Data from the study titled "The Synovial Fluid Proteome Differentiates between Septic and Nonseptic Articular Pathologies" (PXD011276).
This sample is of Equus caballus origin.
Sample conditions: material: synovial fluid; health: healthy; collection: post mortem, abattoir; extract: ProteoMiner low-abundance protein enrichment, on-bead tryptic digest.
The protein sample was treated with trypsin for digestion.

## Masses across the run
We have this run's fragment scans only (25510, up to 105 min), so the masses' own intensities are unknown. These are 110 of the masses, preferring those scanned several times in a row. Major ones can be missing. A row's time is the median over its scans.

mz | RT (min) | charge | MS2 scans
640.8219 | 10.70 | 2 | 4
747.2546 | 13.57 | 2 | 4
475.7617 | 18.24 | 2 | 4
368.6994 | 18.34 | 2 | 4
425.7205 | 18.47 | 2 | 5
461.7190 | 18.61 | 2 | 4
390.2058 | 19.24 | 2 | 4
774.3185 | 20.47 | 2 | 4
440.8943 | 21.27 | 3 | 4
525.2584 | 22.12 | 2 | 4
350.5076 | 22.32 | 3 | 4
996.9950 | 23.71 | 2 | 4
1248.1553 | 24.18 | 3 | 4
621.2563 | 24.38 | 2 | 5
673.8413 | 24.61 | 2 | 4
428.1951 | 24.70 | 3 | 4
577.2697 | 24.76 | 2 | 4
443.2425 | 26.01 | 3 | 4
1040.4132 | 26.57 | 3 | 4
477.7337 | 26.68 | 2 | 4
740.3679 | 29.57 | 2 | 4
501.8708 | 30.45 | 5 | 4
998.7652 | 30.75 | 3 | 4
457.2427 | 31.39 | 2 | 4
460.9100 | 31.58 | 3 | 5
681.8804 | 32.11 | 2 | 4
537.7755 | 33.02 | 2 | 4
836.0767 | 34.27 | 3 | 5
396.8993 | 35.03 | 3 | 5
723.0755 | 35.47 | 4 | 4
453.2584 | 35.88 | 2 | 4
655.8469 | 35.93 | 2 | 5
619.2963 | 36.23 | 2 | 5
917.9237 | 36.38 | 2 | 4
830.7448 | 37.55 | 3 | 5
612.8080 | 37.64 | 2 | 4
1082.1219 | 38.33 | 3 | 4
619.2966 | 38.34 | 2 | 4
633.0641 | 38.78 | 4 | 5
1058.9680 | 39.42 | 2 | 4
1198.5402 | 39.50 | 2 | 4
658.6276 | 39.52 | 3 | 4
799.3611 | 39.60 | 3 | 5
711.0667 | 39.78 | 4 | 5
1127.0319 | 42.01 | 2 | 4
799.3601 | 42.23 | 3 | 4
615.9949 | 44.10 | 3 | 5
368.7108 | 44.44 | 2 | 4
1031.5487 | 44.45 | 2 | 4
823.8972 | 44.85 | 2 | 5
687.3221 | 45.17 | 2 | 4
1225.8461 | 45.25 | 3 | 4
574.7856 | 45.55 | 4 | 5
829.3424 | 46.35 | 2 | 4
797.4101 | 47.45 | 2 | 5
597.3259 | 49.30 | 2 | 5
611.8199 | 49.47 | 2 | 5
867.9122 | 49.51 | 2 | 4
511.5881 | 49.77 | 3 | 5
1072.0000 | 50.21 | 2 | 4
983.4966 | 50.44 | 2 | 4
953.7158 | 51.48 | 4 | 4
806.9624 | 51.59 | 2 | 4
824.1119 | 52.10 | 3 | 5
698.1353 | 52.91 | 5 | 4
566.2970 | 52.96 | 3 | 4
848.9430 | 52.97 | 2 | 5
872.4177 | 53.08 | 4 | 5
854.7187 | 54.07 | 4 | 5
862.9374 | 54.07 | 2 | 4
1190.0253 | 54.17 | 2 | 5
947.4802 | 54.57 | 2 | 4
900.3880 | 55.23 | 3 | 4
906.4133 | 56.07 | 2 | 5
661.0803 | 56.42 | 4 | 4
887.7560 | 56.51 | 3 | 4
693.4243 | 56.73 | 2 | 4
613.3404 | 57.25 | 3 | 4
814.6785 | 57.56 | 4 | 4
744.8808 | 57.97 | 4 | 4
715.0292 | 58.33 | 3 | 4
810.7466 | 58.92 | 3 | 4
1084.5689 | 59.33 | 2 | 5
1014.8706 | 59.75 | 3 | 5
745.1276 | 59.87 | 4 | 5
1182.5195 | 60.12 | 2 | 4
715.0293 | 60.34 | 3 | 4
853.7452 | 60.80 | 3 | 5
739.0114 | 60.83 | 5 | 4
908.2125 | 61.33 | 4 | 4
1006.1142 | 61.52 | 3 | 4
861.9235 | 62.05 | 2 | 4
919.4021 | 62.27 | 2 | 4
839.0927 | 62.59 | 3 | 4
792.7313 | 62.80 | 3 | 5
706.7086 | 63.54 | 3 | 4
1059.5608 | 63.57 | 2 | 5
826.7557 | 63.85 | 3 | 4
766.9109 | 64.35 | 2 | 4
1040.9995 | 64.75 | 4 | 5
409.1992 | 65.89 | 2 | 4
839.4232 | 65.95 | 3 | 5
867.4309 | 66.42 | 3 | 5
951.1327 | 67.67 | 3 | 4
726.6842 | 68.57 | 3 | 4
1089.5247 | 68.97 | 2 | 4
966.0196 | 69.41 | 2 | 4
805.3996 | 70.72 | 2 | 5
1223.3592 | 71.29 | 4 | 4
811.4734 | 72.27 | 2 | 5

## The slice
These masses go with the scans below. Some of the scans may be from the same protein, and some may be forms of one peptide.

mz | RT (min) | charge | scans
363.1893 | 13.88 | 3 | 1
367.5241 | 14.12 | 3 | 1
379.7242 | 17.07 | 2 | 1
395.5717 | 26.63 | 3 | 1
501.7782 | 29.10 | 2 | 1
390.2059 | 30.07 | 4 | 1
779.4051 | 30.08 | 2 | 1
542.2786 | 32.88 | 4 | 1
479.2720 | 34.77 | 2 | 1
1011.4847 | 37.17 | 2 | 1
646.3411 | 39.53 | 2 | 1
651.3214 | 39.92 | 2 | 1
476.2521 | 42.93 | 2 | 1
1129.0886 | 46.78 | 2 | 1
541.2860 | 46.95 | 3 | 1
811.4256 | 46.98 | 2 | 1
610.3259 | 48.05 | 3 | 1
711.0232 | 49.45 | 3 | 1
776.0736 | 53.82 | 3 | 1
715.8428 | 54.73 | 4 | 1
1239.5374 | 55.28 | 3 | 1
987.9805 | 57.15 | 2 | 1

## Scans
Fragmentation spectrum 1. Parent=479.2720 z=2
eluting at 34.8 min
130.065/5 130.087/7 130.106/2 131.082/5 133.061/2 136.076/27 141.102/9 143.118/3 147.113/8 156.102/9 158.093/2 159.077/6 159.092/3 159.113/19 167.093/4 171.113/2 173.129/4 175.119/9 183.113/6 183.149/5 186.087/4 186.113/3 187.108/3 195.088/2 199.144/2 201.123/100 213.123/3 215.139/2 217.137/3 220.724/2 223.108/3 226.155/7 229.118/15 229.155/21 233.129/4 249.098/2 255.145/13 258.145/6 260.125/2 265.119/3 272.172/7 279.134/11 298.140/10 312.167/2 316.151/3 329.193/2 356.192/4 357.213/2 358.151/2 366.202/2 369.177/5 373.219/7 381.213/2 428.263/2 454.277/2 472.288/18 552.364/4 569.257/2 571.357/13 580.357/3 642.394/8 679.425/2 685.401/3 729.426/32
Assignments: y1 at 175.119, y2 at 272.172, y3 at 373.219, y4 at 472.288, y5 at 571.357, y6 at 642.394, y7 at 729.426, b2 at 229.118, b3 at 316.151, y1-NH3 at 158.093, y2-NH3 at 255.145, y3-NH3 at 356.192, y4-H2O at 454.277, b3-H2O at 298.140, b4-H2O at 369.177, a2 at 201.123, internal-SA-CO at 131.082, internal-AV-CO at 143.118, internal-SA at 159.077, internal-AV at 171.113, internal-VV at 199.144, internal-SAV at 258.145, internal-SAVV at 357.213
Sequence: DISAVVTPR [near certain, 99%]

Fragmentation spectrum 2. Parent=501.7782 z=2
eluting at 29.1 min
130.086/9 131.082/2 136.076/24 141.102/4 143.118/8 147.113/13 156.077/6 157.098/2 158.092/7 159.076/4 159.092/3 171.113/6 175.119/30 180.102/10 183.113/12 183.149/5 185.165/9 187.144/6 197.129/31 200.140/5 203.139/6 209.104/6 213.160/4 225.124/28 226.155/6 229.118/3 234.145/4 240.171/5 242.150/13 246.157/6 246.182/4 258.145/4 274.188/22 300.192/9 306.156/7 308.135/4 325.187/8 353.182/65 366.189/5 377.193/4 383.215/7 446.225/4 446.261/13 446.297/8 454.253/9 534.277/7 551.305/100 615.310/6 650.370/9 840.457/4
Assignments: y1 at 175.119, y2 at 246.157, y3 at 383.215, y4 at 454.253, y5 at 551.305, y6 at 650.370, y8^2 at 446.261, b2 at 225.124, b3 at 353.182, y1-NH3 at 158.092, y3-NH3 at 366.189, y5-NH3 at 534.277, a2 at 197.129, a3 at 325.187, internal-AH at 209.104, internal-LQ at 242.150, internal-PAH at 306.156, internal-PAHA at 377.193
Sequence: [Gln->pyro-Glu]-QLQVPAHAR [near certain, 99%]

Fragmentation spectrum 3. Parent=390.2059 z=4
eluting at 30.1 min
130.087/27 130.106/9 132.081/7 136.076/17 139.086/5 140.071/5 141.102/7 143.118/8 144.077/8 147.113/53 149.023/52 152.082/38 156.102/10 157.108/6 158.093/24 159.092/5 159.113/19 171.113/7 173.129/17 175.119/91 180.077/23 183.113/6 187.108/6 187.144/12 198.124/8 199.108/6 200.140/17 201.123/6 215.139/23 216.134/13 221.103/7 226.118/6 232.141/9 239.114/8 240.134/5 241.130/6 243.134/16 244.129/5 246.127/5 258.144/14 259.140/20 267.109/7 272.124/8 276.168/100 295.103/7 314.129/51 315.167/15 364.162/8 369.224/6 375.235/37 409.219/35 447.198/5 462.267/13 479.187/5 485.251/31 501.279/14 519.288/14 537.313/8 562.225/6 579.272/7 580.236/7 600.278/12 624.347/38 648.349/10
Assignments: y1 at 175.119, y2 at 276.168, y3 at 375.235, y4 at 462.267, y5 at 519.288, b2 at 200.140, b3 at 315.167, y1-H2O at 157.108, y1-NH3 at 158.093, y2-NH3 at 259.140, y5-H2O at 501.279, y6-H2O at 648.349, b2-NH3 at 183.113, internal-GSV-H2O at 226.118, internal-GSV at 244.129, internal-PEH at 364.162, internal-DPEH at 479.187
Sequence: AKDPEHTLFGSVTR [near certain, 99%]

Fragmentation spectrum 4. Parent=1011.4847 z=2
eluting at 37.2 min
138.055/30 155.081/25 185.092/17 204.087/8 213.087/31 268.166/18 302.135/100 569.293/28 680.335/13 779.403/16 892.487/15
Assignments: y3 at 302.135, y6 at 569.293, b6 at 680.335, b7 at 779.403, b8 at 892.487, internal-PG at 155.081, internal-PD-CO at 185.092, internal-PD at 213.087, internal-PGL at 268.166
Sequence: HKEDVAVIC[Carbamidomethyl]SGQEPGLPDA [very likely, 90%]

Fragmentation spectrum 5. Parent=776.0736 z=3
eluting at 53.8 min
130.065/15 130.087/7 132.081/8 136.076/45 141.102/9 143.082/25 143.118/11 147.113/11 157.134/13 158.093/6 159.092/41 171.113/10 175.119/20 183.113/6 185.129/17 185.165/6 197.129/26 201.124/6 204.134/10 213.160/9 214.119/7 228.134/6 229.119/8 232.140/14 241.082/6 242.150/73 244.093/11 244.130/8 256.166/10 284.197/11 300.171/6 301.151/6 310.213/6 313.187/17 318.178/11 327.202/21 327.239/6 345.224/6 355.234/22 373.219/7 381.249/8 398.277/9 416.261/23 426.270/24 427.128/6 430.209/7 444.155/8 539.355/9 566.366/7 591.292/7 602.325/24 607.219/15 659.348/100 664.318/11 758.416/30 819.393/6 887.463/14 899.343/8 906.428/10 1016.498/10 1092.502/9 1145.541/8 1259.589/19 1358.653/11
Assignments: y1 at 175.119, y2 at 232.140, y3 at 345.224, y4 at 416.261, y6 at 602.325, y7 at 659.348, y8 at 758.416, y9 at 887.463, y10 at 1016.498, y11 at 1145.541, y12 at 1259.589, y13 at 1358.653, b2 at 143.082, b3 at 242.150, b4 at 355.234, b5 at 426.270, b6 at 539.355, y1-NH3 at 158.093, a4 at 327.239, a5 at 398.277, internal-AV-CO at 143.118, internal-LA-CO at 157.134, internal-AV at 171.113, internal-LA at 185.129, internal-VL-CO at 185.165, internal-EV-CO at 201.124, internal-VL at 213.160, internal-VN at 214.119, internal-EV at 229.119, internal-NE at 244.093, internal-DK at 244.130, internal-AVL at 284.197, internal-LW at 300.171, internal-WDK at 430.209, immonium W at 159.092
Sequence: AAVLALWDKVNEEEVGGEALGR [near certain, 99%]

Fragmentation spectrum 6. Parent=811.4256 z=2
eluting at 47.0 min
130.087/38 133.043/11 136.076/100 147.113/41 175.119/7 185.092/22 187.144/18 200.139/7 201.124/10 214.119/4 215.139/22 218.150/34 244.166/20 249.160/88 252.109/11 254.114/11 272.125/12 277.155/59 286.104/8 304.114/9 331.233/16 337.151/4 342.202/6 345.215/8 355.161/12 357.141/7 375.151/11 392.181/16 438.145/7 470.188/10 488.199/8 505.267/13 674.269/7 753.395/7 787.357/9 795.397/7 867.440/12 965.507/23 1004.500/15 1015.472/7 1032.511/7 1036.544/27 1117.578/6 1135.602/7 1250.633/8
Assignments: y1 at 147.113, y2 at 218.150, y3 at 331.233, y6 at 753.395, y7 at 867.440, y8 at 1004.500, y9 at 1117.578, b2 at 277.155, b4 at 505.267, b8 at 1032.511, y1-NH3 at 130.087, y2-H2O at 200.139, y2-NH3 at 201.124, a2 at 249.160, internal-HN at 252.109, internal-LDI at 342.202, internal-YLD at 392.181, internal-NYC[Carbamidomethyl] at 438.145, immonium C(cam) at 133.043, immonium Y at 136.076
Sequence: LYLDIHNYC[Carbamidomethyl]VLAK [near certain, 99%]

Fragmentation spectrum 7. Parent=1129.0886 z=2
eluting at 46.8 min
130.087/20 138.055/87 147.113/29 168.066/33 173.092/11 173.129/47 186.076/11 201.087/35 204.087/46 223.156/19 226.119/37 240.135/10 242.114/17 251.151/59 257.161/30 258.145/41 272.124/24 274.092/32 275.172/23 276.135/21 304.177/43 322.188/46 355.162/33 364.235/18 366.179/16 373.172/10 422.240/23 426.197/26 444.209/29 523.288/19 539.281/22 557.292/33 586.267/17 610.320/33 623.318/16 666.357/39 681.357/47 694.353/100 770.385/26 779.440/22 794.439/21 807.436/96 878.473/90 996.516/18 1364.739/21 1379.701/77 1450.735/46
Assignments: y1 at 147.113, y2 at 275.172, y3 at 422.240, y4 at 523.288, y5 at 610.320, y6 at 681.357, y7 at 794.439, y9 at 996.516, y13 at 1379.701, y14 at 1450.735, b2 at 201.087, b3 at 272.124, b4 at 373.172, b5 at 444.209, b6 at 557.292, b7 at 694.353, b8 at 807.436, b9 at 878.473, y1-NH3 at 130.087, y2-H2O at 257.161, y2-NH3 at 258.145, b4-H2O at 355.162, b5-H2O at 426.197, b6-H2O at 539.281, a2 at 173.092, a7 at 666.357, a8 at 779.440, internal-LH-CO at 223.156, internal-PQ at 226.119, internal-LH at 251.151, internal-FQ at 276.135, internal-ALH at 322.188, internal-LHL at 364.235, internal-PQGTAM at 586.267
Sequence: AEATALHLAPQGTAMIASTFQK [near certain, 99%]

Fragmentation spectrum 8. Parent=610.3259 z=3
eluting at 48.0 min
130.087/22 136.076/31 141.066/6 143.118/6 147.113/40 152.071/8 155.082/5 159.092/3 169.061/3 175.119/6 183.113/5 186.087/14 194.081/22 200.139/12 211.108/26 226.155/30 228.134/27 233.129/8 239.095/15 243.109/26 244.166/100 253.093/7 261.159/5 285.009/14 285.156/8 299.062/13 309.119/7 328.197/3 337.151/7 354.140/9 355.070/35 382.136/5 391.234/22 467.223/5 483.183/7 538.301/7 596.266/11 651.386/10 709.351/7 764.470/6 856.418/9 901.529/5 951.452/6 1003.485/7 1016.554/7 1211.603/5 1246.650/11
Assignments: y1 at 147.113, y2 at 244.166, y3 at 391.234, y4 at 538.301, y5 at 651.386, y6 at 764.470, y7 at 901.529, y8 at 1016.554, y10 at 1246.650, b2 at 228.134, b3 at 285.156, y1-NH3 at 130.087, y2-H2O at 226.155, b2-NH3 at 211.108, a2 at 200.139, internal-QG at 186.087, internal-GAN at 243.109, internal-DH at 253.093, internal-LF at 261.159, internal-EDH at 382.136, internal-TEDH at 483.183
Sequence: VQGANLTEDHILFFPK [near certain, 99%]

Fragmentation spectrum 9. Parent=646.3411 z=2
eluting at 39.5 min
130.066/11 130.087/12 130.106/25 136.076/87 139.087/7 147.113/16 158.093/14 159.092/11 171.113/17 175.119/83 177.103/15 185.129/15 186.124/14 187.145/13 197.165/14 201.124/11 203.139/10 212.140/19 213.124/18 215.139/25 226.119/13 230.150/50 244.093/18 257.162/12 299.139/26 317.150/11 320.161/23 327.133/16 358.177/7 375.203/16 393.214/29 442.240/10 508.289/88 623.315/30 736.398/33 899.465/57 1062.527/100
Assignments: y1 at 175.119, y4 at 508.289, y5 at 623.315, y6 at 736.398, y7 at 899.465, y8 at 1062.527, b2 at 230.150, b3 at 393.214, y1-NH3 at 158.093, y2-NH3 at 257.162, b2-H2O at 212.140, b2-NH3 at 213.124, b3-H2O at 375.203, internal-YY-CO at 299.139, internal-YY at 327.133, immonium Y at 136.076
Sequence: TKYYLDFSVR [near certain, 99%]

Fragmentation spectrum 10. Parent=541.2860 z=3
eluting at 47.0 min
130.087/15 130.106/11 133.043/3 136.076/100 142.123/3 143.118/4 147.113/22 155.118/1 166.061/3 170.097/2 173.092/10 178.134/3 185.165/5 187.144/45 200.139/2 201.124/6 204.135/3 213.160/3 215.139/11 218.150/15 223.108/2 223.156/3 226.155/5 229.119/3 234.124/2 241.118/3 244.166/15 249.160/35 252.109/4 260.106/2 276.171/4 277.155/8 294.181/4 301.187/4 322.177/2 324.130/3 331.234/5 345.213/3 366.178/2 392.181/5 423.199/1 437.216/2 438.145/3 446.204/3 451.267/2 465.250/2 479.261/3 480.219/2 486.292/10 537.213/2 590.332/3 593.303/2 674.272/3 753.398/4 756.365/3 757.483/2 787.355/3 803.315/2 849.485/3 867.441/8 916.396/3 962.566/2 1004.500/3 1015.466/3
Same neutral mass as scan 6, in a different charge state and at about the same time. Recurring here: scan 6's b2, y1, y2, y3, y6, y7 and y8.
Assignments: y1 at 147.113, y2 at 218.150, y3 at 331.234, y5 at 590.332, y6 at 753.398, y7 at 867.441, y8 at 1004.500, b2 at 277.155, y1-NH3 at 130.087, y2-H2O at 200.139, y2-NH3 at 201.124, a2 at 249.160, internal-VL-CO at 185.165, internal-VL at 213.160, internal-LD at 229.119, internal-HN at 252.109, internal-C[Carbamidomethyl]V at 260.106, internal-DIH at 366.178, internal-YLD at 392.181, internal-NYC[Carbamidomethyl] at 438.145, internal-LDIH at 479.261, internal-DIHN at 480.219, internal-NYC[Carbamidomethyl]V at 537.213, immonium C(cam) at 133.043, immonium Y at 136.076
Sequence: LYLDIHNYC[Carbamidomethyl]VLAK [near certain, 99%]

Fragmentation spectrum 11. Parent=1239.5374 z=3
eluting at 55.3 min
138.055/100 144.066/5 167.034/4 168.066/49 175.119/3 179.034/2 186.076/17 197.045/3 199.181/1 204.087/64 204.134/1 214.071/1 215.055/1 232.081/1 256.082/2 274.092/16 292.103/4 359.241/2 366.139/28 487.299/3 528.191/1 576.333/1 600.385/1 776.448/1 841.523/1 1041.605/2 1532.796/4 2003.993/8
Assignments: no ion series assigned
Sequence: unassigned

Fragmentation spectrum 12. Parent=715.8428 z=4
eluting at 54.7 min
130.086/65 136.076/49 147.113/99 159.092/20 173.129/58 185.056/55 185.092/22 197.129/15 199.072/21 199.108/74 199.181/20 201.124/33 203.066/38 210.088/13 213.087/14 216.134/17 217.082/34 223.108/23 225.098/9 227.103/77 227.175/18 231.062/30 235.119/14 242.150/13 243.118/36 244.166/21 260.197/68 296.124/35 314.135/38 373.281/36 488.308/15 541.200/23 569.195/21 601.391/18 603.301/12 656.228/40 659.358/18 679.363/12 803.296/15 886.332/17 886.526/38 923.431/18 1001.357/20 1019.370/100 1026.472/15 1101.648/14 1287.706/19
Assignments: y1 at 147.113, y2 at 260.197, y3 at 373.281, y4 at 488.308, y5 at 601.391, y8 at 886.526, y10 at 1101.648, y12 at 1287.706, b2 at 231.062, b5 at 569.195, b6 at 656.228, b7 at 803.296, b9 at 1019.370, y1-NH3 at 130.086, b8-H2O at 886.332, b9-H2O at 1001.357, a2 at 203.066, a5 at 541.200, internal-SL-CO at 173.129, internal-DP-CO at 185.092, internal-TD-H2O at 199.072, internal-PE-CO at 199.108, internal-IL-CO at 199.181, internal-SL at 201.124, internal-DP at 213.087, internal-SK at 216.134, internal-TD at 217.082, internal-HS at 225.098, internal-PE at 227.103, internal-IL at 227.175, internal-LQ at 242.150, internal-TDP-H2O at 296.124, internal-TDP at 314.135
Sequence: DDSNHSFTDPESLQGESKGDILDILK [near certain, 99%]

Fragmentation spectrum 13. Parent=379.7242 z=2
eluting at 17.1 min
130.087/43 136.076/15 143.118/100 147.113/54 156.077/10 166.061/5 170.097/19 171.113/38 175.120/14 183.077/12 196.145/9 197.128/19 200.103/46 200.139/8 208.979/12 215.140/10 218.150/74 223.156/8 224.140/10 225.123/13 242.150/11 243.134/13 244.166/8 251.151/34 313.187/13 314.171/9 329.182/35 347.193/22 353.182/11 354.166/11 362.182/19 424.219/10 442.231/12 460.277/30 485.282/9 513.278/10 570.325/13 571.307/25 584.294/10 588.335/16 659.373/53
Assignments: y1 at 147.113, y2 at 218.150, y3 at 347.193, y4 at 460.277, y5 at 588.335, y6 at 659.373, b2 at 171.113, y1-NH3 at 130.087, y2-H2O at 200.139, y3-H2O at 329.182, y5-H2O at 570.325, y5-NH3 at 571.307, a2 at 143.118, internal-AQ at 200.103, internal-LE-CO at 215.140, internal-LE-H2O at 225.123, internal-QL at 242.150, internal-LE at 243.134, internal-AQL at 313.187, internal-LEA at 314.171, internal-AQLE at 442.231
Sequence: VAQLEAK [near certain, 99%]

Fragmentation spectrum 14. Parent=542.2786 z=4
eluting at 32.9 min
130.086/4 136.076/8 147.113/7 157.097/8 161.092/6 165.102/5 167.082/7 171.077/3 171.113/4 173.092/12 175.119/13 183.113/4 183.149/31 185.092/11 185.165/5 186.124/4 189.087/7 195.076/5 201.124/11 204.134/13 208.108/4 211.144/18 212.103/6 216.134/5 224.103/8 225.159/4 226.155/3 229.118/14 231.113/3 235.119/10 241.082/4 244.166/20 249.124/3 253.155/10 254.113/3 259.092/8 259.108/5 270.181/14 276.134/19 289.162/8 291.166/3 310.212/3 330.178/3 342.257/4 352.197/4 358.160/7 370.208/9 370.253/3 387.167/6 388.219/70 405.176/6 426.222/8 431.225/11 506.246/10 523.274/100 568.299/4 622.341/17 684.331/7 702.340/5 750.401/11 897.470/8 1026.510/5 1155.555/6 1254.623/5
Assignments: y1 at 175.119, y2 at 289.162, y3 at 426.222, y4 at 523.274, y5 at 622.341, y6 at 750.401, y7 at 897.470, y8 at 1026.510, y9 at 1155.555, y10 at 1254.623, b2 at 189.087, b4 at 431.225, b7 at 702.340, y4-NH3 at 506.246, b2-H2O at 171.077, b7-H2O at 684.331, a2 at 161.092, internal-PIV at 310.212, internal-SKN at 330.178, internal-VEE at 358.160, internal-EFQ-H2O at 387.167, internal-EFQ at 405.176, internal-PIVEE at 568.299
Sequence: TSKNPSSPIVEEFQVPHNR [near certain, 99%]

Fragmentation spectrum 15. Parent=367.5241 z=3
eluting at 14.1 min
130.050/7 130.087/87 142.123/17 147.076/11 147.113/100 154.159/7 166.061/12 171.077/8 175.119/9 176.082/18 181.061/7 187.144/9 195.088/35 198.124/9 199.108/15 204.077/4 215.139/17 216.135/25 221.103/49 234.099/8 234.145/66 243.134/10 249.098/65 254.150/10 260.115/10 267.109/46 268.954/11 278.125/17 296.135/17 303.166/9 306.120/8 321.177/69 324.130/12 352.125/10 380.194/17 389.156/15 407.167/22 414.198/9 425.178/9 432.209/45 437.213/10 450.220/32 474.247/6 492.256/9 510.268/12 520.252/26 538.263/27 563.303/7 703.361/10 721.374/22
Assignments: y1 at 147.113, y2 at 234.145, y3 at 321.177, y6 at 721.374, b2 at 267.109, b3 at 380.194, y1-NH3 at 130.087, y2-H2O at 216.135, y3-H2O at 303.166, y6-H2O at 703.361, b2-H2O at 249.098, internal-EL-CO at 215.139, internal-EL at 243.134
Sequence: HELM[Oxidation]RPSSK [very likely, 90%]

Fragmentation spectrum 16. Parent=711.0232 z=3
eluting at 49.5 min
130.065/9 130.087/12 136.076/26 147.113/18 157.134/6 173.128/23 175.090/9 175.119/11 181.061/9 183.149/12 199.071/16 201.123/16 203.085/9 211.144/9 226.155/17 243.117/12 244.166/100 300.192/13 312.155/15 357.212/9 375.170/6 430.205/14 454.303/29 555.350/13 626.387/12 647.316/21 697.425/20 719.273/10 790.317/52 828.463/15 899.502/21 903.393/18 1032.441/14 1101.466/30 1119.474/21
Assignments: y1 at 147.113, y2 at 244.166, y4 at 454.303, y5 at 555.350, y6 at 626.387, y7 at 697.425, y8 at 828.463, y9 at 899.502, b4 at 430.205, b6 at 719.273, b7 at 790.317, b8 at 903.393, b9 at 1032.441, b10 at 1119.474, y1-NH3 at 130.087, y2-H2O at 226.155, b10-H2O at 1101.466, internal-SI-CO at 173.128, internal-AM-CO at 175.090, internal-PI-CO at 183.149, internal-SI at 201.123, internal-AM at 203.085, internal-PI at 211.144, internal-MAAT at 375.170
Sequence: RGTDEC[Carbamidomethyl]AIESIAMAATPIPK [near certain, 99%]

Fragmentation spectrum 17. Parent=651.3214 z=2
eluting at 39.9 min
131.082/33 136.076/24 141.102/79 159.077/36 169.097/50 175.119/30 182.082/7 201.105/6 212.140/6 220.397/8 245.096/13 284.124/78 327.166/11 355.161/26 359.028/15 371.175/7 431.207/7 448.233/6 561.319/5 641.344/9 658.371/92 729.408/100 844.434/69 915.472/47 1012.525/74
Assignments: y1 at 175.119, y3 at 448.233, y4 at 561.319, y5 at 658.371, y6 at 729.408, y7 at 844.434, y8 at 915.472, y9 at 1012.525, b2 at 159.077, y3-NH3 at 431.207, y5-NH3 at 641.344, a2 at 131.082, internal-PA-CO at 141.102, internal-PA at 169.097, internal-PAD at 284.124, internal-PADA at 355.161, internal-PLC[Carbamidomethyl] at 371.175
Sequence: SAMPADAPLC[Carbamidomethyl]LR [near certain, 99%]

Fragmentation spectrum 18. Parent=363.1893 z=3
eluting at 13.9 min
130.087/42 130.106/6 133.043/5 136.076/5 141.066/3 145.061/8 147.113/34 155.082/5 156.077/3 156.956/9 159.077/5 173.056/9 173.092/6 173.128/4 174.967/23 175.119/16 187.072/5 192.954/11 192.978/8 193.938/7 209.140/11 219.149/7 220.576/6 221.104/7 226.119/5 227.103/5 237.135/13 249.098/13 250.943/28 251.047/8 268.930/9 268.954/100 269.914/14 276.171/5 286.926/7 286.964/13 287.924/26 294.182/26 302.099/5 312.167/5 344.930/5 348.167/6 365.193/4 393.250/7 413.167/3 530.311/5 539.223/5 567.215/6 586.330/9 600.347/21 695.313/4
Assignments: y1 at 147.113, y2 at 294.182, y3 at 393.250, y4 at 530.311, b6 at 695.313, y1-NH3 at 130.087, y2-H2O at 276.171, b2-H2O at 226.119, b2-NH3 at 227.103, b4-NH3 at 413.167, internal-DGE at 302.099, internal-QHV at 365.193
Sequence: KDGEQHVFK [likely, 80%]

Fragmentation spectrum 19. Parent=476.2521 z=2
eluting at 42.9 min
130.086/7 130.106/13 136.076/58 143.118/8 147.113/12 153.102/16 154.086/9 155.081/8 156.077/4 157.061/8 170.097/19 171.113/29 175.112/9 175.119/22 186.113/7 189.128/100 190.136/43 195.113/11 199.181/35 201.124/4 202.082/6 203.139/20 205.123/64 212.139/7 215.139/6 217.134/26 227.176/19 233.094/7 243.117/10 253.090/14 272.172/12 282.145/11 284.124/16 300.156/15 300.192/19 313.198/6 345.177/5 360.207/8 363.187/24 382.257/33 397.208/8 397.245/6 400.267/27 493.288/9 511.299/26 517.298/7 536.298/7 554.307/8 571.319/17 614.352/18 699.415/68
Assignments: no ion series assigned
Sequence: none found

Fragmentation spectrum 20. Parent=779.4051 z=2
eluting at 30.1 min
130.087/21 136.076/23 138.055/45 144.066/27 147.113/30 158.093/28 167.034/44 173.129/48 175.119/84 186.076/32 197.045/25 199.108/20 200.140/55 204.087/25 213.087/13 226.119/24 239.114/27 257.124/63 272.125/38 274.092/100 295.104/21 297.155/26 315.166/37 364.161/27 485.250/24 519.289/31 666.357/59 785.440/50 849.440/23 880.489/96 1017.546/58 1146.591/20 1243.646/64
The same neutral mass as scan 3, at another charge and at about the same time. The peaks in common include scan 3's b2, b3, y1 and y5.
Assignments: y1 at 175.119, y5 at 519.289, y6 at 666.357, y8 at 880.489, y9 at 1017.546, y10 at 1146.591, y11 at 1243.646, b2 at 200.140, b3 at 315.166, y1-NH3 at 158.093, b3-H2O at 297.155, internal-DP at 213.087, internal-HT at 239.114, internal-PEH at 364.161
Sequence: AKDPEHTLFGSVTR [near certain, 99%]

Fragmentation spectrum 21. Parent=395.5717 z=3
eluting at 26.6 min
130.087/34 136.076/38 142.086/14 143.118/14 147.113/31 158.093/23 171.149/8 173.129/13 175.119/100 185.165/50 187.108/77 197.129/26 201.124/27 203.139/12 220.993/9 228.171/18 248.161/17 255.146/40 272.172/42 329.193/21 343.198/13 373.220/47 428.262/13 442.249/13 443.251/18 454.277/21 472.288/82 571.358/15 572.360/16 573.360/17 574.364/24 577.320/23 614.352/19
Relative to scan 1, the neutral mass is about 227.16 Da heavier. The peaks in common include scan 1's y1, y2, y3, y4 and y5.
Assignments: y1 at 175.119, y2 at 272.172, y3 at 373.220, y4 at 472.288, y5 at 571.358, b2 at 228.171, b3 at 343.198, b6 at 614.352, y1-NH3 at 158.093, y2-NH3 at 255.146, y4-H2O at 454.277, internal-IS-CO at 173.129, internal-IS at 201.124
Sequence: VKDISAVVTPR [near certain, 99%]

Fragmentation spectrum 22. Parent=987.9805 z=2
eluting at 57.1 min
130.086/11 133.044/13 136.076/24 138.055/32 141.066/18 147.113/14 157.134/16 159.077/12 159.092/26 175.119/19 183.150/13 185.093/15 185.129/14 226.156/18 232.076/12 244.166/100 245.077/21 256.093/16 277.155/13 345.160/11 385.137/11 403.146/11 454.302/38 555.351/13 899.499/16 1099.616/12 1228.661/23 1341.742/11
Relative to scan 16, this peptide measures about 156.10 Da lighter. Recurring here: that scan's y1, y2, y4, y5 and y9.
Assignments: y1 at 147.113, y2 at 244.166, y4 at 454.302, y5 at 555.351, y9 at 899.499, y11 at 1099.616, y12 at 1228.661, y13 at 1341.742, b2 at 159.077, b4 at 403.146, y1-NH3 at 130.086, y2-H2O at 226.156, b2-H2O at 141.066, b3-H2O at 256.093, b4-H2O at 385.137, internal-AI-CO at 157.134, internal-AI at 185.129, internal-C[Carbamidomethyl]A at 232.076, internal-DE at 245.077, internal-C[Carbamidomethyl]AI at 345.160, immonium C(cam) at 133.044
Sequence: GTDEC[Carbamidomethyl]AIESIAMAATPIPK [near certain, 99%]

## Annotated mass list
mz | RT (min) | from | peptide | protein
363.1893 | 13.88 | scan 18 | KDGEQHVFK (uncertain) | CFB, if the peptide is right
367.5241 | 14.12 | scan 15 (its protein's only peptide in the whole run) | HELM[Oxidation]RPSSK | EHMT1 (rests on one peptide)
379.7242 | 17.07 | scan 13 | VAQLEAK | FGG
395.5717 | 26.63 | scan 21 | VKDISAVVTPR | CFB
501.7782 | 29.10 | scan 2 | [Gln->pyro-Glu]-QLQVPAHAR | CFB
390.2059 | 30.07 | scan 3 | AKDPEHTLFGSVTR | C1S
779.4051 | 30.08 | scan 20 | AKDPEHTLFGSVTR | C1S
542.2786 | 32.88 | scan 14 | TSKNPSSPIVEEFQVPHNR | C1S
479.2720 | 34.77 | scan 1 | DISAVVTPR | CFB
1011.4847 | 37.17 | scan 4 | HKEDVAVIC[Carbamidomethyl]SGQEPGLPDA | CD5L
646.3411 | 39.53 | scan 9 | TKYYLDFSVR | hrg
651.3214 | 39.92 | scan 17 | SAMPADAPLC[Carbamidomethyl]LR | FMOD
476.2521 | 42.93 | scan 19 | unassigned | -
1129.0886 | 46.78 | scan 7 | AEATALHLAPQGTAMIASTFQK | TRAF2
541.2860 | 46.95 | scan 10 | LYLDIHNYC[Carbamidomethyl]VLAK | CYTL1
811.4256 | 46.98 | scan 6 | LYLDIHNYC[Carbamidomethyl]VLAK | CYTL1
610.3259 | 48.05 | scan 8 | VQGANLTEDHILFFPK | TRAF2
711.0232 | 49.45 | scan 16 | RGTDEC[Carbamidomethyl]AIESIAMAATPIPK | CTSC
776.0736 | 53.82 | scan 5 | AAVLALWDKVNEEEVGGEALGR | HBB (or a close relative)
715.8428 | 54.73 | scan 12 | DDSNHSFTDPESLQGESKGDILDILK | SERPING1
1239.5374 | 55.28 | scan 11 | unassigned | -
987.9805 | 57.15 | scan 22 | GTDEC[Carbamidomethyl]AIESIAMAATPIPK | CTSC

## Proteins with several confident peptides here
- Scans 1, 2 and 21: 3 peptides of Complement factor B (CFB, A0A3Q2IDD2). These scans cover residues 673-683 and 735-743 of its 768 residues. Scan 18 may belong here too.
- Scans 3, 14 and 20: 2 peptides of Complement C1s subcomponent (C1S, A0A9L0SXE9). These scans cover residues 108-126 and 391-404 of its 710 residues.
- Scans 7 and 8: 2 peptides of TNF receptor associated factor 2 (TRAF2, A0A9L0R9Q4). These scans cover residues 173-194 and 272-287 of its 332 residues.
- Scans 16 and 22: 2 peptides of Dipeptidyl peptidase 1 (CTSC, A0A3Q2LHV6). These scans cover residues 543-562 of its 563 residues.